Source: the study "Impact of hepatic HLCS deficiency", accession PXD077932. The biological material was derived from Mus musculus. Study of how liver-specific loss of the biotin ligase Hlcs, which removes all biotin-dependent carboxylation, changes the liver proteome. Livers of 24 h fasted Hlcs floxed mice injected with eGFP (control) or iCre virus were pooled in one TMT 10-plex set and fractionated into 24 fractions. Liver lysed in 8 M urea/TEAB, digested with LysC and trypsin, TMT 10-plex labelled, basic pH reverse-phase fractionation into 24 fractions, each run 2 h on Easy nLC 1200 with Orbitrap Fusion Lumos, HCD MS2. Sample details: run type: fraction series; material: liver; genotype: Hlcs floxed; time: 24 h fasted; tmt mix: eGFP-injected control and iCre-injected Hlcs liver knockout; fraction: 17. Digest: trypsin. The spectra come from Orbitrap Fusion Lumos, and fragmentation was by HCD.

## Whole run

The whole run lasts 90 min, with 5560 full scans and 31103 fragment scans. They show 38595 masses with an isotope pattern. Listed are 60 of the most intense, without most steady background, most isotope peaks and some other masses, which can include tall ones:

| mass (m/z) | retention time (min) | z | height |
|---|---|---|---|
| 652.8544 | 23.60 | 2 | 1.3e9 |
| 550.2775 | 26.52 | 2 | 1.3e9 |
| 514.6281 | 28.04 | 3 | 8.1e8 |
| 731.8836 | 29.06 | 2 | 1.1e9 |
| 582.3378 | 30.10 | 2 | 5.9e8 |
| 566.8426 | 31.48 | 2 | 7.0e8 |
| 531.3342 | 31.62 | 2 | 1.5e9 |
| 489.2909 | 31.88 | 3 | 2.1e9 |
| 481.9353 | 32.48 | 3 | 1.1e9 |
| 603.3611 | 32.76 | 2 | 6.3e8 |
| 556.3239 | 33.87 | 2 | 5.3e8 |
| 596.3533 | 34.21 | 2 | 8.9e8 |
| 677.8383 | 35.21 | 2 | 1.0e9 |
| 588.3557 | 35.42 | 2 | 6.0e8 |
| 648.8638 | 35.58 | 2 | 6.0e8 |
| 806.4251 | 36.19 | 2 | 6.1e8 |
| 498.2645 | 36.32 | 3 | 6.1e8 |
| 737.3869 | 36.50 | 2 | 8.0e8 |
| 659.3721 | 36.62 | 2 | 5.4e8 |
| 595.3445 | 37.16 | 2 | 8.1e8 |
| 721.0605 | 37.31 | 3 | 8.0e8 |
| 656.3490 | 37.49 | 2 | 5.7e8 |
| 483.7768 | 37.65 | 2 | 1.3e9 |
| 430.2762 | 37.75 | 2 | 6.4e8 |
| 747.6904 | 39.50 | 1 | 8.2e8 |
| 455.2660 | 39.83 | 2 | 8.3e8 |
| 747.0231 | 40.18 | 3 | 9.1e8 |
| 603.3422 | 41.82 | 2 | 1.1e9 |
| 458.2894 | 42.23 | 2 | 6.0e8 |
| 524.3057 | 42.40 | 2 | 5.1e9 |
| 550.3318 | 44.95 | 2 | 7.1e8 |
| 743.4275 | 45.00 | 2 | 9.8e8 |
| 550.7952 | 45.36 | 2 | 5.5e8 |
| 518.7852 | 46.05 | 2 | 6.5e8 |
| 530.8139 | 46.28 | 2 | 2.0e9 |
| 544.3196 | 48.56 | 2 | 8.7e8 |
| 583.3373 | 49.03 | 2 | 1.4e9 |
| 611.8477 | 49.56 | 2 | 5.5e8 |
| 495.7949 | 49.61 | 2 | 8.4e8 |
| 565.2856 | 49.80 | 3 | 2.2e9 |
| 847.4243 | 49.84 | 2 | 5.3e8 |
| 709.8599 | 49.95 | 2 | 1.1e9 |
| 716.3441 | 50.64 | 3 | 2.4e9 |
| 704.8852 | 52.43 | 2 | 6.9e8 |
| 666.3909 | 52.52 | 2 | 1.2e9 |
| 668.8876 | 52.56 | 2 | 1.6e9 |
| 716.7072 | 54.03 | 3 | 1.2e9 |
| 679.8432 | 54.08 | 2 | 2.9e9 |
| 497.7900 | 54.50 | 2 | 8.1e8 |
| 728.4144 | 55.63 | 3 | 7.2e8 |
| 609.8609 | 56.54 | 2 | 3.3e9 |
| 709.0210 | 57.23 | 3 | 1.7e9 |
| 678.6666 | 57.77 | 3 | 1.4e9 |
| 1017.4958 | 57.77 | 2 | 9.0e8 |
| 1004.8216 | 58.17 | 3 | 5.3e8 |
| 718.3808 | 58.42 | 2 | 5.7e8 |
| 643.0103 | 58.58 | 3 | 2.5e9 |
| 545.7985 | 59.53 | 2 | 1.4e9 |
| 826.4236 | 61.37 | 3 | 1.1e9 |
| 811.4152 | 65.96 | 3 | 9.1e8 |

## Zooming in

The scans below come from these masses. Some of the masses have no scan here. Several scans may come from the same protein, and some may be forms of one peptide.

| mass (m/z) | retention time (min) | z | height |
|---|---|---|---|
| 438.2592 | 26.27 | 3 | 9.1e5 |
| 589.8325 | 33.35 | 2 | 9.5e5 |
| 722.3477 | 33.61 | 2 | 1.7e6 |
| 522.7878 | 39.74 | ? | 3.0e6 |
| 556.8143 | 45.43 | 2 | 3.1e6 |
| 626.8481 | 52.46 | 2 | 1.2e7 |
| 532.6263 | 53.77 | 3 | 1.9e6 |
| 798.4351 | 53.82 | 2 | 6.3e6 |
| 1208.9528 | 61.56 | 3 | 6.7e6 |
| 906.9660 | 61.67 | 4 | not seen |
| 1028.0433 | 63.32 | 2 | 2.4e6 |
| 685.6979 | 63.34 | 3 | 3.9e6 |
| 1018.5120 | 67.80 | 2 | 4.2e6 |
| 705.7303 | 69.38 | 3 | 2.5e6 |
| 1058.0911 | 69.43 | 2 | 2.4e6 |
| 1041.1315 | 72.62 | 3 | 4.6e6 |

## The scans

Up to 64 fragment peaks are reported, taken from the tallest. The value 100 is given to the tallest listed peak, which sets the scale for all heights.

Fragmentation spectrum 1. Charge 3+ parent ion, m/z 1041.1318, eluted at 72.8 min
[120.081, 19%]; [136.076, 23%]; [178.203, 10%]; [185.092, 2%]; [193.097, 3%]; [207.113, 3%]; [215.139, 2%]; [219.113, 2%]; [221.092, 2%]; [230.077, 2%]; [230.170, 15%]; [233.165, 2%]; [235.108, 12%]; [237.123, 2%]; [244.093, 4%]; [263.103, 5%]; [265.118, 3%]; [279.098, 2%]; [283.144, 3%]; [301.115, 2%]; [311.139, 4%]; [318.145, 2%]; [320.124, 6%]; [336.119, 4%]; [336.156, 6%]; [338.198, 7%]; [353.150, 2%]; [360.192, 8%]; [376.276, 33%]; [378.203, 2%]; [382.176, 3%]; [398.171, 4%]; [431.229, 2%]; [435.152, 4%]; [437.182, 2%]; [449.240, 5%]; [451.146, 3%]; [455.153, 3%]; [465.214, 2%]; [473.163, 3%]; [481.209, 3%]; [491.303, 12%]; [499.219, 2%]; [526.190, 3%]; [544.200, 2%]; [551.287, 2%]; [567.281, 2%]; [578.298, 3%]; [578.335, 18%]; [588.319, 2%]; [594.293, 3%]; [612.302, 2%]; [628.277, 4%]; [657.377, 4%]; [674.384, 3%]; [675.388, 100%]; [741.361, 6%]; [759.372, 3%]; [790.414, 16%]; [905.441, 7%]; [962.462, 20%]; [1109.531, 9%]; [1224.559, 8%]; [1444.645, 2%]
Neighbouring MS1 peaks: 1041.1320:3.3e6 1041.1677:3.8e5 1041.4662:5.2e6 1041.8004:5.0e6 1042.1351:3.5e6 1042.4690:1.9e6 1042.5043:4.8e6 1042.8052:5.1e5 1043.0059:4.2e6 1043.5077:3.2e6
Peak identities: y1 = 376.276 | y2 = 491.303 | y3 = 578.335 | y4 = 675.388 | y4^2 = 338.198 | y5 = 790.414 | y6 = 905.441 | y7 = 962.462 | y8 = 1109.531 | y9 = 1224.559 | y11 = 1444.645 | b2 = 215.139 | b3 = 378.203 | b4 = 449.240 | b5 = 612.302 | b6 = 759.372 | y4-H2O = 657.377 | b3-H2O = 360.192 | b4-H2O = 431.229 | b5-H2O = 594.293 | b6-H2O = 741.361 | int PS = 185.092 | int GY-CO = 193.097 | int YA-CO = 207.113 | int AF = 219.113 | int GY = 221.092 | int GGD = 230.077 | int YA = 235.108 | int TY-CO = 237.123 | int GDA = 244.093 | int FD = 263.103 | int TY = 265.118 | int YD = 279.098 | int YF-CO = 283.144 | int GGDA = 301.115 | int YF = 311.139 | int TYA-H2O = 318.145 | int FDG = 320.124 | int DGY = 336.119 | int TYA = 336.156 | int AYF = 382.176 | int YAY = 398.171 | int DFGD = 435.152 | int DGYD = 451.146 | int TYAY = 499.219 | imm. F = 120.081 | imm. Y = 136.076 | tag ion = 230.170
Top hit: LTYAYFIGGDAGDAFDGYDFGDDPSDK[TMT6plex]
Confidence: high
Also possible: none
Protein: Fibrinogen gamma chain (Fgg, Q8VCM7)

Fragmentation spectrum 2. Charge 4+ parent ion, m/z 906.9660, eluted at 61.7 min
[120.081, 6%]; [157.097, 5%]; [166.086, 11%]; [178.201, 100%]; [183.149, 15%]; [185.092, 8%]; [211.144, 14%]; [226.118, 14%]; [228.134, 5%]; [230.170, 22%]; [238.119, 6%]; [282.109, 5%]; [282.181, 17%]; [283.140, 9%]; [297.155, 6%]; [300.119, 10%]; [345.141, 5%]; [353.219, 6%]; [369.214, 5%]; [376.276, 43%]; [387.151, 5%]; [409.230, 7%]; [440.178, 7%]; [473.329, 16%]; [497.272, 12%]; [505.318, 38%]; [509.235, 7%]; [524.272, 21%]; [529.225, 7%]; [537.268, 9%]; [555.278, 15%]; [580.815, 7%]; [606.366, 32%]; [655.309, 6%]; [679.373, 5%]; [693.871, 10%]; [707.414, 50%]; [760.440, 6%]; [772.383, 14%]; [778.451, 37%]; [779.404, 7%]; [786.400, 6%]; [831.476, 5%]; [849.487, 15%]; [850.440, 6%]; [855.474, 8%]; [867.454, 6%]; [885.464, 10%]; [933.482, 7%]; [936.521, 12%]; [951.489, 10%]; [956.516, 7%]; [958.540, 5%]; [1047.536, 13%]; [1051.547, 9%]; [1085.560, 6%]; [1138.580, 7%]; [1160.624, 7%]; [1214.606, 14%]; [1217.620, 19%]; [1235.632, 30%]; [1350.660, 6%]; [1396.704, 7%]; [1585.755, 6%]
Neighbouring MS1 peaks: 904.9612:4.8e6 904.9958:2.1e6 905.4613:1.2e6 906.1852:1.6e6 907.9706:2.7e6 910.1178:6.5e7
Peak identities: y1 = 376.276 | y2 = 505.318 | y3 = 606.366 | y4 = 707.414 | y5 = 778.451 | y6 = 849.487 | y7 = 936.521 | y8 = 1051.547 | y9 = 1138.580 | y10 = 1235.632 | y11 = 1350.660 | b8 = 772.383 | b9 = 885.464 | y5-H2O = 760.440 | y6-H2O = 831.476 | y10-H2O = 1217.620 | b3-H2O = 282.181 | b6-H2O = 555.278 | b9-H2O = 867.454 | int PS-CO = 157.097 | int IP-CO = 183.149 | int PS = 185.092 | int IP = 211.144 | int PQ = 226.118 | int SDP-H2O = 282.109 | int QGP = 283.140 | int PQA = 297.155 | int SDP = 300.119 | int GDTA = 345.141 | int PLAA = 353.219 | int IPSA = 369.214 | int SDPS = 387.151 | int PSALQ = 497.272 | int PSDSAA = 529.225 | tag ion = 230.170
Top hit: VSLGDTAQIPSALQGPQATPLAASDPSDSAATTEK[TMT6plex]
Confidence: fairly high
Also possible: none
Protein: Partner of Y14 and mago (Pym1, Q8CHP5)

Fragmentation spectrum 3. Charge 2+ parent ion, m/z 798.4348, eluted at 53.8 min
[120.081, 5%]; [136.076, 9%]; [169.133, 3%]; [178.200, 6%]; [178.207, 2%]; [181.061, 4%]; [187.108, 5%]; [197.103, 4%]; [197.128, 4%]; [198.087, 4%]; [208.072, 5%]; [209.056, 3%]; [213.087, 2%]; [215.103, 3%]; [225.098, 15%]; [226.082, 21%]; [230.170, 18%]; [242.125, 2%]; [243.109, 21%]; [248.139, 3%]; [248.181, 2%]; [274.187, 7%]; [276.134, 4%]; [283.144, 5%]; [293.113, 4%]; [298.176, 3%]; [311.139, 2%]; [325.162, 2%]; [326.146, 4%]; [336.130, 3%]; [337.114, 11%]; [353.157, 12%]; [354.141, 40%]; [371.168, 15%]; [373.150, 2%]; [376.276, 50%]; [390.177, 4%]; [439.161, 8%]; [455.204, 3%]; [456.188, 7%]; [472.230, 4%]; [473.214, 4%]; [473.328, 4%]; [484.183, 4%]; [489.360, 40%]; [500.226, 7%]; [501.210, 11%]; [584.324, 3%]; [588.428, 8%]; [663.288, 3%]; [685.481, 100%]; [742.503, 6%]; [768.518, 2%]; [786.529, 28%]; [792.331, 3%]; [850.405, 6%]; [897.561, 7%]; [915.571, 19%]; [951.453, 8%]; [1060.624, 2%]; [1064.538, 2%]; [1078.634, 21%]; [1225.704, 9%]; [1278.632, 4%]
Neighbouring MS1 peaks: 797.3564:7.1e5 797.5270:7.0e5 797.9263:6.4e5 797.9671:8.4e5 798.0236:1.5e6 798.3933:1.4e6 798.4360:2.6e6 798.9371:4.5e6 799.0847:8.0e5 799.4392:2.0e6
Peak identities: y1 = 376.276 | y2 = 489.360 | y3 = 588.428 | y4 = 685.481 | y5 = 786.529 | y6 = 915.571 | y7 = 1078.634 | y8 = 1225.704 | b2 = 243.109 | b3 = 371.168 | y5-H2O = 768.518 | y6-H2O = 897.561 | y7-H2O = 1060.624 | b2-H2O = 225.098 | b2-NH3 = 226.082 | b3-H2O = 353.157 | b3-NH3 = 354.141 | b4-H2O = 500.226 | b4-NH3 = 501.210 | b5-H2O = 663.288 | b6-H2O = 792.331 | int PV-CO = 169.133 | int PV = 197.128 | int QF-CO = 248.139 | int QF = 276.134 | int FY-CO = 283.144 | int YE = 293.113 | int TPV = 298.176 | int FY = 311.139 | int NQF = 390.177 | imm. F = 120.081 | imm. Y = 136.076 | tag ion = 230.170
Top hit: QNQFYETPVIK[TMT6plex]
Confidence: high
Also possible: none
Protein: Heterogeneous nuclear ribonucleoprotein U-like protein 1 (Hnrnpul1, Q8VDM6)

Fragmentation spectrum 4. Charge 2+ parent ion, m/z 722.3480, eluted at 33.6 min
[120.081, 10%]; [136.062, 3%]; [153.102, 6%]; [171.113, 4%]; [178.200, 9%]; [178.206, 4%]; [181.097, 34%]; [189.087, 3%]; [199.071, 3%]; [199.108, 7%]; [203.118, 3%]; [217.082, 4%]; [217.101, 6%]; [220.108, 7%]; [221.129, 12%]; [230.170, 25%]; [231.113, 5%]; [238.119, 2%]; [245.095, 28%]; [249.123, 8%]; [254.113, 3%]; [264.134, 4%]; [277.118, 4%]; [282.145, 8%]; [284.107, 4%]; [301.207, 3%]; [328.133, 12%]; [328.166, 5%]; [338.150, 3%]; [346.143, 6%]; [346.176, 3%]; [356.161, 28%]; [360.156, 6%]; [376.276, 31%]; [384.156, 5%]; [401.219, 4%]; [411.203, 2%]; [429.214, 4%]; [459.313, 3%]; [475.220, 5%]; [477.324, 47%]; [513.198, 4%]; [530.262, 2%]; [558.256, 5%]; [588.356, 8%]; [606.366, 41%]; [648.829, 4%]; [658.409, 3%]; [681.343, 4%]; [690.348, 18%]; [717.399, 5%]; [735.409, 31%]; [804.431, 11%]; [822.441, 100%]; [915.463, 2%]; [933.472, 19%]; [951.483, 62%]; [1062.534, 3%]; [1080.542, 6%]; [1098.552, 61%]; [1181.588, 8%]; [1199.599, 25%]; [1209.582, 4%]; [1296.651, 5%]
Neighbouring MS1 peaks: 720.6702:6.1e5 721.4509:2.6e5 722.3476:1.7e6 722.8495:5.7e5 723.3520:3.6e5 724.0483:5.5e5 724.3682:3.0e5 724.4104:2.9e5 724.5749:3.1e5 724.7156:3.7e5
Peak identities: y1 = 376.276 | y2 = 477.324 | y3 = 606.366 | y4 = 735.409 | y5 = 822.441 | y6 = 951.483 | y7 = 1098.552 | y8 = 1199.599 | y9 = 1296.651 | y9^2 = 648.829 | b2 = 245.095 | b3 = 346.143 | y2-H2O = 459.313 | y3-H2O = 588.356 | y4-H2O = 717.399 | y5-H2O = 804.431 | y6-H2O = 933.472 | y7-H2O = 1080.542 | y8-H2O = 1181.588 | b2-CH4SO = 181.097 | b3-CH4SO = 282.145 | b3-H2O = 328.133 | b4-CH4SO = 429.214 | b5-CH4SO = 558.256 | a2 = 217.101 | precursor-CH4SO^2 = 690.348 | int PT-CO = 171.113 | int ES-CO = 189.087 | int ES-H2O = 199.071 | int PT = 199.108 | int ES = 217.082 | int TF-CO = 221.129 | int TF-H2O = 231.113 | int TF = 249.123 | int FE = 277.118 | int PTF-H2O = 328.166 | int PTF = 346.176 | int PTFE = 475.220 | imm. F = 120.081 | tag ion = 230.170
Top hit: M[Oxidation]PTFESEETK[TMT6plex]
Confidence: high
Also possible: none
Protein: Striatin-3 (Strn3, Q9ERG2)

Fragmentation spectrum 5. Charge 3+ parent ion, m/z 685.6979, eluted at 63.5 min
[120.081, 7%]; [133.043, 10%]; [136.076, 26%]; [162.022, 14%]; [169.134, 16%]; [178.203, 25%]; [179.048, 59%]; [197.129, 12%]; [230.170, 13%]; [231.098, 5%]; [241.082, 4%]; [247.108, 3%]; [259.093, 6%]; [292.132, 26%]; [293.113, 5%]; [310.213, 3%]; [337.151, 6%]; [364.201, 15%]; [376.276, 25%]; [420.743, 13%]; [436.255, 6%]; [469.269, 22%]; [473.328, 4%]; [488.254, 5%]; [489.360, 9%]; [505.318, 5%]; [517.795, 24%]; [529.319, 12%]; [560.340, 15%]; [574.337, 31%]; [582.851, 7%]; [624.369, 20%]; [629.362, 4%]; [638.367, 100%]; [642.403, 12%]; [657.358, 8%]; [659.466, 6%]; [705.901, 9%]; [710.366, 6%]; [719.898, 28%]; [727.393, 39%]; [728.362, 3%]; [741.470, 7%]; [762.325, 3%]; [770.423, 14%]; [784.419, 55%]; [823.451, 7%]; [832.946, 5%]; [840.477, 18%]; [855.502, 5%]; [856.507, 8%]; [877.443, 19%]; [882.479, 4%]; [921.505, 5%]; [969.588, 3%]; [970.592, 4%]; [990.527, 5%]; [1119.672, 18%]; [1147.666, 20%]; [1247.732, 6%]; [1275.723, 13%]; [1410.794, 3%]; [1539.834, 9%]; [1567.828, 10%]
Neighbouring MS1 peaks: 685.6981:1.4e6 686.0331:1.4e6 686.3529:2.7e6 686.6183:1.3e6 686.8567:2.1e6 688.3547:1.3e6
Peak identities: y1 = 179.048 | y2 = 292.132 | y4 = 488.254 | b4 = 727.393 | b4^2 = 364.201 | b5 = 840.477 | b5^2 = 420.743 | b6^2 = 469.269 | b7^2 = 517.795 | b8 = 1147.666 | b8^2 = 574.337 | b9 = 1275.723 | b9^2 = 638.367 | b10^2 = 719.898 | b11 = 1567.828 | b11^2 = 784.419 | b12^2 = 832.946 | b13^2 = 882.479 | b4-NH3 = 710.366 | b5-NH3 = 823.451 | b9-H2O^2 = 629.362 | a8 = 1119.672 | a9 = 1247.732 | a11 = 1539.834 | int PV-CO = 169.134 | int PV = 197.129 | int YE = 293.113 | int PVL = 310.213 | int PPIQ = 436.255 | int PPIQYE = 728.362 | imm. C(cam) = 133.043 | imm. Y = 136.076 | tag ion = 230.170
Top hit: [TMT6plex]-ERPDLPPIQYEPVLC[Carbamidomethyl]
Confidence: high
Also possible: none
Protein: Protein transport protein Sec23A (Sec23a, Q01405)

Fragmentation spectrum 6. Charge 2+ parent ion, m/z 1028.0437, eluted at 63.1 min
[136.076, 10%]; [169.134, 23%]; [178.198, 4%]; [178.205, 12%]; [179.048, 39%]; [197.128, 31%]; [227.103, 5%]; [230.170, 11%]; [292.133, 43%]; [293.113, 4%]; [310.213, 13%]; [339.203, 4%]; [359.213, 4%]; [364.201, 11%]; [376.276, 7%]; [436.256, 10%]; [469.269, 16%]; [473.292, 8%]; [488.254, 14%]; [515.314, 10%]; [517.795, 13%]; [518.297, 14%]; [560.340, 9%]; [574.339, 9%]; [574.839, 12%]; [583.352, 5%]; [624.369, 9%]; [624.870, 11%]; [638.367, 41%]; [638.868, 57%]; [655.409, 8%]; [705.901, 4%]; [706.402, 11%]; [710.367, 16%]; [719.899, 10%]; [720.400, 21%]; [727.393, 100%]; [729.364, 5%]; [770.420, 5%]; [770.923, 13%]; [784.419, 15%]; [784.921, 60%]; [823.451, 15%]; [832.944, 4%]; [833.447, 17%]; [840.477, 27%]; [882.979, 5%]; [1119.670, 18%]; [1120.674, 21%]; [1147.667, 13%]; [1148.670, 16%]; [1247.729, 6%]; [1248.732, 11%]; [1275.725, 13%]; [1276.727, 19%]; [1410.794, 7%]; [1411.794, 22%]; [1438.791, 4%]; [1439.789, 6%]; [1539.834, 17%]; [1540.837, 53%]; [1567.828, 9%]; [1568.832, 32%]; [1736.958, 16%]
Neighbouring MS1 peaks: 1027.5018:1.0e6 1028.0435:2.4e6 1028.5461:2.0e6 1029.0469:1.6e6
The same neutral mass as scan 5, in a different charge state and at about the same time. Shared peaks include that scan's b9^2, b10^2, b11, b11^2, b12^2, y1, y2 and y4.
Peak identities: y1 = 179.048 | y2 = 292.133 | y4 = 488.254 | b1 = 359.213 | b2 = 515.314 | b4 = 727.393 | b5 = 840.477 | b7^2 = 517.795 | b8 = 1147.667 | b8^2 = 574.339 | b9 = 1275.725 | b9^2 = 638.367 | b10 = 1438.791 | b10^2 = 719.899 | b11 = 1567.828 | b11^2 = 784.419 | b12^2 = 832.944 | b4-NH3 = 710.367 | b5-NH3 = 823.451 | a8 = 1119.670 | a9 = 1247.729 | a10 = 1410.794 | a11 = 1539.834 | int PVL = 310.213 | int PIQ = 339.203 | int PPIQ = 436.256 | imm. Y = 136.076 | tag ion = 230.170 | b7^2 isotope = 518.297 | b8^2 isotope = 574.839 | b9^2 isotope = 638.868 | a8 isotope = 1120.674 | b8 isotope = 1148.670 | b9 isotope = 1276.727 | b10 isotope = 1439.789
Top hit: [TMT6plex]-ERPDLPPIQYEPVLC[Carbamidomethyl]
Confidence: high
Also possible: none
Protein: Protein transport protein Sec23A (Sec23a, Q01405)

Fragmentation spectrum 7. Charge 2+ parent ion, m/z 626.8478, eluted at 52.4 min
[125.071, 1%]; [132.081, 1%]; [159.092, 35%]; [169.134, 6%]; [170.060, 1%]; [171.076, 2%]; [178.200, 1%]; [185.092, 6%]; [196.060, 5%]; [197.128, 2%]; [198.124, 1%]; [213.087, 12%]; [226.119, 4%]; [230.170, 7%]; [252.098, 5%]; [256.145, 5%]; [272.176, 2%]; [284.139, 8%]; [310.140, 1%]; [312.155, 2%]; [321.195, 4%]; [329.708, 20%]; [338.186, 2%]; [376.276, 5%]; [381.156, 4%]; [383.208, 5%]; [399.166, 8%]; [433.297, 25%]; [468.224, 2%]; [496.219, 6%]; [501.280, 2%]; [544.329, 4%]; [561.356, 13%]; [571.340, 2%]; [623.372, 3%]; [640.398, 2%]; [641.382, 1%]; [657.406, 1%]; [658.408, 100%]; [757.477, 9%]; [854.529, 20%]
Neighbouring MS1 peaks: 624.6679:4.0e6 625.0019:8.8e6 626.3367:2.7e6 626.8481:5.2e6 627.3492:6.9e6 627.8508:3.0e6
Peak identities: y1 = 376.276 | y2 = 433.297 | y3 = 561.356 | y4 = 658.408 | y4^2 = 329.708 | y5 = 757.477 | y6 = 854.529 | b2 = 213.087 | b3 = 399.166 | b4 = 496.219 | y3-NH3 = 544.329 | y4-H2O = 640.398 | y4-NH3 = 641.382 | y4-NH3^2 = 321.195 | b3-H2O = 381.156 | a2 = 185.092 | a4 = 468.224 | int PV-CO = 169.134 | int PV = 197.128 | int PQ-CO = 198.124 | int PQ = 226.119 | int PW-CO = 256.145 | int PW = 284.139 | int WPV = 383.208 | imm. W = 159.092 | tag ion = 230.170
Top hit: DPWPVPQGK[TMT6plex]
Confidence: high
Also possible: none
Protein: Protein transport protein Sec23A (Sec23a, Q01405)

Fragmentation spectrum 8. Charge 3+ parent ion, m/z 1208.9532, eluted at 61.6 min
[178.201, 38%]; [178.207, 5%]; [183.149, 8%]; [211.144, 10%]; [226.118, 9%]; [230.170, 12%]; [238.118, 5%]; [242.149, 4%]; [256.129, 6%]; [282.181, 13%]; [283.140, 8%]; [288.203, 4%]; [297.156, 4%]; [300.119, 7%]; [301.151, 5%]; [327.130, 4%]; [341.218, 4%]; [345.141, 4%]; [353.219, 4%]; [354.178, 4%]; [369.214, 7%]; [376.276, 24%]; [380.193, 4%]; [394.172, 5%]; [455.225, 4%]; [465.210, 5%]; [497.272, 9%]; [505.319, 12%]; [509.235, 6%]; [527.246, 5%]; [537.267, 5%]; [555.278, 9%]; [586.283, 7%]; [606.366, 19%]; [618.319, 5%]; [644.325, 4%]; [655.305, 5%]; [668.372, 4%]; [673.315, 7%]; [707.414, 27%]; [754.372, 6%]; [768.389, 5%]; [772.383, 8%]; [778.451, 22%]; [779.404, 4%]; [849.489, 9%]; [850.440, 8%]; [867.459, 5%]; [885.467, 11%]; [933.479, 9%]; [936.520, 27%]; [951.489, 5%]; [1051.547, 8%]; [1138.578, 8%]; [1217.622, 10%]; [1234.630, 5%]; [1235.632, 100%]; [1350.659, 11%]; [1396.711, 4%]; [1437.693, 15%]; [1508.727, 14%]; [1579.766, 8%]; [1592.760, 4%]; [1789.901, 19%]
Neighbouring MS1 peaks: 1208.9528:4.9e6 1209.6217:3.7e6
The same neutral mass as scan 2, in a different charge state and at about the same time. The peaks in common include scan 2's y4, y5, y6, y7, y8, y9, y10 and y11.
Peak identities: y1 = 376.276 | y2 = 505.319 | y3 = 606.366 | y4 = 707.414 | y5 = 778.451 | y6 = 849.489 | y7 = 936.520 | y8 = 1051.547 | y9 = 1138.578 | y10 = 1235.632 | y10^2 = 618.319 | y11 = 1350.659 | y12 = 1437.693 | y13 = 1508.727 | y14 = 1579.766 | y16 = 1789.901 | b7 = 644.325 | b8 = 772.383 | b9 = 885.467 | y10-H2O = 1217.622 | y23-NH3^2 = 1234.630 | b3-H2O = 282.181 | b6-H2O = 555.278 | b8-H2O = 754.372 | b9-H2O = 867.459 | int IP-CO = 183.149 | int IP = 211.144 | int PQ = 226.118 | int PSA-H2O = 238.118 | int QI = 242.149 | int PSA = 256.129 | int QGP = 283.140 | int PQA = 297.156 | int SDP = 300.119 | int TAQ = 301.151 | int GDTA = 345.141 | int PLAA = 353.219 | int GPQA = 354.178 | int IPSA = 369.214 | int PSALQ = 497.272 | tag ion = 230.170
Top hit: VSLGDTAQIPSALQGPQATPLAASDPSDSAATTEK[TMT6plex]
Confidence: high
Also possible: none
Protein: Partner of Y14 and mago (Pym1, Q8CHP5)

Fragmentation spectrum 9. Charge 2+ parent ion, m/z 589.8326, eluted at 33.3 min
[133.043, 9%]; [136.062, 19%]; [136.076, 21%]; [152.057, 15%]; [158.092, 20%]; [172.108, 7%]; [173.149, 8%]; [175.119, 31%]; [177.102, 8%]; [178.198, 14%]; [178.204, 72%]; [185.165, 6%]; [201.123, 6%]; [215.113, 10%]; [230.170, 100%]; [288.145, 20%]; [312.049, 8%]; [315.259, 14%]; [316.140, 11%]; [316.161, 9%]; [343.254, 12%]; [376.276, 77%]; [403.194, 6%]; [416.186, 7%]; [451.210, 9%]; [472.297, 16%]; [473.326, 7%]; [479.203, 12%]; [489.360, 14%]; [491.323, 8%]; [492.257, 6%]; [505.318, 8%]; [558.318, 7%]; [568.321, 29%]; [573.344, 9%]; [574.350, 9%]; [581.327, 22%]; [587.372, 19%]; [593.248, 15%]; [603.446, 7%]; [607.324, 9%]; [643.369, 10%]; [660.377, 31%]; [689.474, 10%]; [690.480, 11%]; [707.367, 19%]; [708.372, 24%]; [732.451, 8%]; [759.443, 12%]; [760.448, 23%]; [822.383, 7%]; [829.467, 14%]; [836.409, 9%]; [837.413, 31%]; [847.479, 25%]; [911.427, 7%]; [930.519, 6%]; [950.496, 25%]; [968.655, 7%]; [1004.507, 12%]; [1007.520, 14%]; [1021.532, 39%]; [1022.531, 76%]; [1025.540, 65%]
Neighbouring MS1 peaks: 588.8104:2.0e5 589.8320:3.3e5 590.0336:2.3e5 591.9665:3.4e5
Peak identities: y1 = 175.119 | y7 = 707.367 | y8 = 836.409 | b1 = 343.254 | b2 = 472.297 | b3 = 573.344 | b4 = 660.377 | b5 = 759.443 | y1-NH3 = 158.092 | y2-NH3 = 215.113 | y3-NH3 = 316.161 | y4-NH3 = 403.194 | a1 = 315.259 | tag ion = 230.170
Top hit: [TMT6plex]-LETSVSTGR
Confidence: high
Also possible: none
Protein: Peroxisomal membrane protein 11A (Pex11a, Q9Z211)

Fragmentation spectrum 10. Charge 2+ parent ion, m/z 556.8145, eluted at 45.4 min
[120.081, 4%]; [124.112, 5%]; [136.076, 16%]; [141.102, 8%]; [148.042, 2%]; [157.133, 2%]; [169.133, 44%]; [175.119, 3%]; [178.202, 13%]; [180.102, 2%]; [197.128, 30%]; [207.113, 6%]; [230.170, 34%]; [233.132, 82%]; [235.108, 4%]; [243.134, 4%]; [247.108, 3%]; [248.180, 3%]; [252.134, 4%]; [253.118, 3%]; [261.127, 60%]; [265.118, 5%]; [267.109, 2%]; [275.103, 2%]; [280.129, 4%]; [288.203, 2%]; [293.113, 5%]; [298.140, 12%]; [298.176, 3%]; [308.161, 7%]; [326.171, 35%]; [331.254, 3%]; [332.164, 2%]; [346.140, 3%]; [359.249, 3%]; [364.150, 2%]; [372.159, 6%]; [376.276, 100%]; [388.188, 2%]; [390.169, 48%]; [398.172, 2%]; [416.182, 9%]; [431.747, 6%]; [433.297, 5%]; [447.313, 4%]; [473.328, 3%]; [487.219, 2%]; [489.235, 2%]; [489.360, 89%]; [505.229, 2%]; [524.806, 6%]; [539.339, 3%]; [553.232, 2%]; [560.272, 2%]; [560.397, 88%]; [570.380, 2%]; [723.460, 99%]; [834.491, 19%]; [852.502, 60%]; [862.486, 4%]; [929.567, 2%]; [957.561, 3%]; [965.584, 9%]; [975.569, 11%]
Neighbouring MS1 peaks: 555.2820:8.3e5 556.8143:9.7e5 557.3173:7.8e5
Peak identities: y1 = 376.276 | y2 = 489.360 | y3 = 560.397 | y4 = 723.460 | y5 = 852.502 | y6 = 965.584 | b2 = 261.127 | b3 = 390.169 | b4 = 553.232 | y1-NH3 = 359.249 | y5-H2O = 834.491 | b2-CH4SO = 197.128 | b3-CH4SO = 326.171 | b3-H2O = 372.159 | b4-CH4SO = 489.235 | b5-CH4SO = 560.272 | a2 = 233.132 | int YA-CO = 207.113 | int YA = 235.108 | int LE = 243.134 | int EY-CO = 265.118 | int EY-H2O = 275.103 | int EY = 293.113 | int EYA-H2O = 346.140 | int EYA = 364.150 | imm. Y = 136.076 | tag ion = 230.170
Top hit: M[Oxidation]LEYALK[TMT6plex]
Confidence: high
Also possible: none
Protein: Striatin-3 (Strn3, Q9ERG2) (or a close relative)

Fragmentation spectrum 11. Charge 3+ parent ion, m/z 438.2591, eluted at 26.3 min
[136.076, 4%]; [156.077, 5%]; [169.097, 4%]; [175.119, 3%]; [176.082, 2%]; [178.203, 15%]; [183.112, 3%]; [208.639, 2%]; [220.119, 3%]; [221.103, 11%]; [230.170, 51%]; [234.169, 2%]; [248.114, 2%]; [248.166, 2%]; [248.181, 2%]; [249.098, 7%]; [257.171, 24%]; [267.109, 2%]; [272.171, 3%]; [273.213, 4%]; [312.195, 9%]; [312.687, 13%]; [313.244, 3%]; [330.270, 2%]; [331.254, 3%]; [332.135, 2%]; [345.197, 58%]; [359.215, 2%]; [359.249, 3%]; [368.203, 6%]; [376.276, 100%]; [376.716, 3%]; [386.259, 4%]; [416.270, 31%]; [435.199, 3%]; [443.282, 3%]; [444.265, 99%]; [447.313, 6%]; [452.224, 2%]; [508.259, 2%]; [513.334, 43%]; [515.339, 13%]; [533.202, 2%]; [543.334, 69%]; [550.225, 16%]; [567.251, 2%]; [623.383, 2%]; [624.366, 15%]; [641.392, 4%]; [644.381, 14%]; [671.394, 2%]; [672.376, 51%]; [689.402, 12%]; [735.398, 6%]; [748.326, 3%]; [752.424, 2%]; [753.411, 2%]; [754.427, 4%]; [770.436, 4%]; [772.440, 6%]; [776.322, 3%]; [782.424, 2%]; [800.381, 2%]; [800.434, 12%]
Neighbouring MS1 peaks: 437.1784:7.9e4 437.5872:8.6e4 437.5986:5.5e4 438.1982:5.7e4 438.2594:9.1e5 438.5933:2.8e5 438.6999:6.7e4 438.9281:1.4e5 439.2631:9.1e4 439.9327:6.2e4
Peak identities: y1 = 376.276 | y2 = 513.334 | y2^2 = 257.171 | y3 = 641.392 | y4 = 770.436 | b1 = 345.197 | b2 = 444.265 | b3 = 543.334 | b4 = 672.376 | b5 = 800.434 | y1-NH3 = 359.249 | y3-H2O = 623.383 | y3-NH3 = 624.366 | y3-NH3^2 = 312.687 | y4-H2O = 752.424 | y4-NH3 = 753.411 | y4-H2O^2 = 376.716 | b5-H2O = 782.424 | a2 = 416.270 | a3 = 515.339 | a4 = 644.381 | a5 = 772.440 | tag ion = 230.170
Top hit: [TMT6plex]-DVVEQHK[TMT6plex]
Confidence: high
Also possible: none
Protein: Tripartite motif-containing protein 2 (Trim2, Q9ESN6) (or a close relative)

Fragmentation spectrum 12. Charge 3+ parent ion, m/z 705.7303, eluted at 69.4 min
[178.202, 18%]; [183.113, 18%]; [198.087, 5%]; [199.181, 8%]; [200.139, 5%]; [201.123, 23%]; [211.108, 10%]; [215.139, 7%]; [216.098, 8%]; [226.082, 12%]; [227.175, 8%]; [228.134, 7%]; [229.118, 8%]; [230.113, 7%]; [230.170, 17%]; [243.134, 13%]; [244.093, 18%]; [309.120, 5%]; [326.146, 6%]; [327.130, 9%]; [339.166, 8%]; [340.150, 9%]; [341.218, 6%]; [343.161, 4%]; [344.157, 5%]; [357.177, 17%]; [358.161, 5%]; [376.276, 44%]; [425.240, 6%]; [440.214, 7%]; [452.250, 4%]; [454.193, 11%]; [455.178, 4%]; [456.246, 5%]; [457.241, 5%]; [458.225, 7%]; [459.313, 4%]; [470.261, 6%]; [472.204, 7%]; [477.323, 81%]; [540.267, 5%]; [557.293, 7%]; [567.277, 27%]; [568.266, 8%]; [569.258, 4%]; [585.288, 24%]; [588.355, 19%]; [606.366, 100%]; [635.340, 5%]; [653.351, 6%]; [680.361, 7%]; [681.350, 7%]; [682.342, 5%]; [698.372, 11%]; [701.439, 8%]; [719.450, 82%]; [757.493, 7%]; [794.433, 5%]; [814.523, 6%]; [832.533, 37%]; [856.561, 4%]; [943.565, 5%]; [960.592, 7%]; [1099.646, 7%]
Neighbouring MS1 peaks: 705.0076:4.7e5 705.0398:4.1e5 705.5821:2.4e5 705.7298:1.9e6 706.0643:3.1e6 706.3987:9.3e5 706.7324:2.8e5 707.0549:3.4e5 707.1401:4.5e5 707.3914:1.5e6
Peak identities: y1 = 376.276 | y2 = 477.323 | y3 = 606.366 | y4 = 719.450 | y5 = 832.533 | y6 = 960.592 | b2 = 229.118 | b3 = 358.161 | b4 = 472.204 | b5 = 585.288 | b6 = 698.372 | y2-H2O = 459.313 | y3-H2O = 588.355 | y4-H2O = 701.439 | y5-H2O = 814.523 | y6-NH3 = 943.565 | b2-H2O = 211.108 | b3-H2O = 340.150 | b4-H2O = 454.193 | b4-NH3 = 455.178 | b5-H2O = 567.277 | b5-NH3 = 568.266 | b6-H2O = 680.361 | b6-NH3 = 681.350 | b7-NH3 = 794.433 | a2 = 201.123 | a5 = 557.293 | int NT-H2O = 198.087 | int LI-CO = 199.181 | int NL-CO = 200.139 | int LE-CO = 215.139 | int NT = 216.098 | int EN-H2O = 226.082 | int LI = 227.175 | int NL = 228.134 | int TQ = 230.113 | int LE = 243.134 | int EN = 244.093 | int NTQ-H2O = 326.146 | int ENL-H2O = 339.166 | int NLI = 341.218 | int VEN = 343.161 | int NTQ = 344.157 | int ENL = 357.177 | int VENL = 456.246 | int NTQL = 457.241 | int LENT = 458.225 | int ENLI = 470.261 | tag ion = 230.170
Top hit: EVENLILENTQLLETK[TMT6plex]
Confidence: high
Also possible: none
Protein: C-Jun-amino-terminal kinase-interacting protein 4 (Spag9, Q58A65)

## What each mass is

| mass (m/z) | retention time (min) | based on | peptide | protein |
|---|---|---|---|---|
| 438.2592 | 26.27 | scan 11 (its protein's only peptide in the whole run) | [TMT6plex]-DVVEQHK[TMT6plex] | Trim2 (or a close relative) (rests on one peptide) |
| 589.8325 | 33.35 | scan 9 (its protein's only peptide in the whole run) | [TMT6plex]-LETSVSTGR | Pex11a (rests on one peptide) |
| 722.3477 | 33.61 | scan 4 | M[Oxidation]PTFESEETK[TMT6plex] | Strn3 |
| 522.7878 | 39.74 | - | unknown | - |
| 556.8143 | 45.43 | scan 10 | M[Oxidation]LEYALK[TMT6plex] | Strn3 (or a close relative) |
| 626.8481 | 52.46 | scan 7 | DPWPVPQGK[TMT6plex] | Sec23a |
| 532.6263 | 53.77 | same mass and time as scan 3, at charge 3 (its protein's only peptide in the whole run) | QNQFYETPVIK[TMT6plex] | Hnrnpul1 (rests on one peptide) |
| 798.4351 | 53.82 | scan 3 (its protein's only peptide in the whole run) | QNQFYETPVIK[TMT6plex] | Hnrnpul1 (rests on one peptide) |
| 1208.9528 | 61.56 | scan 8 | VSLGDTAQIPSALQGPQATPLAASDPSDSAATTEK[TMT6plex] | Pym1 |
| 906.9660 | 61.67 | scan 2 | VSLGDTAQIPSALQGPQATPLAASDPSDSAATTEK[TMT6plex] | Pym1 |
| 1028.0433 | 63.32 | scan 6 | [TMT6plex]-ERPDLPPIQYEPVLC[Carbamidomethyl] | Sec23a |
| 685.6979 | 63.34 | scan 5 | [TMT6plex]-ERPDLPPIQYEPVLC[Carbamidomethyl] | Sec23a |
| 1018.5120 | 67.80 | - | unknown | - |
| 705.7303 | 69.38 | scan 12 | EVENLILENTQLLETK[TMT6plex] | Spag9 |
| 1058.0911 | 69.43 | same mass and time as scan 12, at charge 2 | EVENLILENTQLLETK[TMT6plex] | Spag9 |
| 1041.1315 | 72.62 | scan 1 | LTYAYFIGGDAGDAFDGYDFGDDPSDK[TMT6plex] | Fgg |

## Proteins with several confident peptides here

- Scans 4 and 10: 2 peptides of Striatin-3 (Strn3, Q9ERG2). These scans cover residues 120-126 and 148-157 of its 796 residues. 1 of the peptides could also come from a close relative.
- Scans 5, 6 and 7: 2 peptides of Protein transport protein Sec23A (Sec23a, Q01405). These scans cover residues 47-61 and 250-258 of its 765 residues.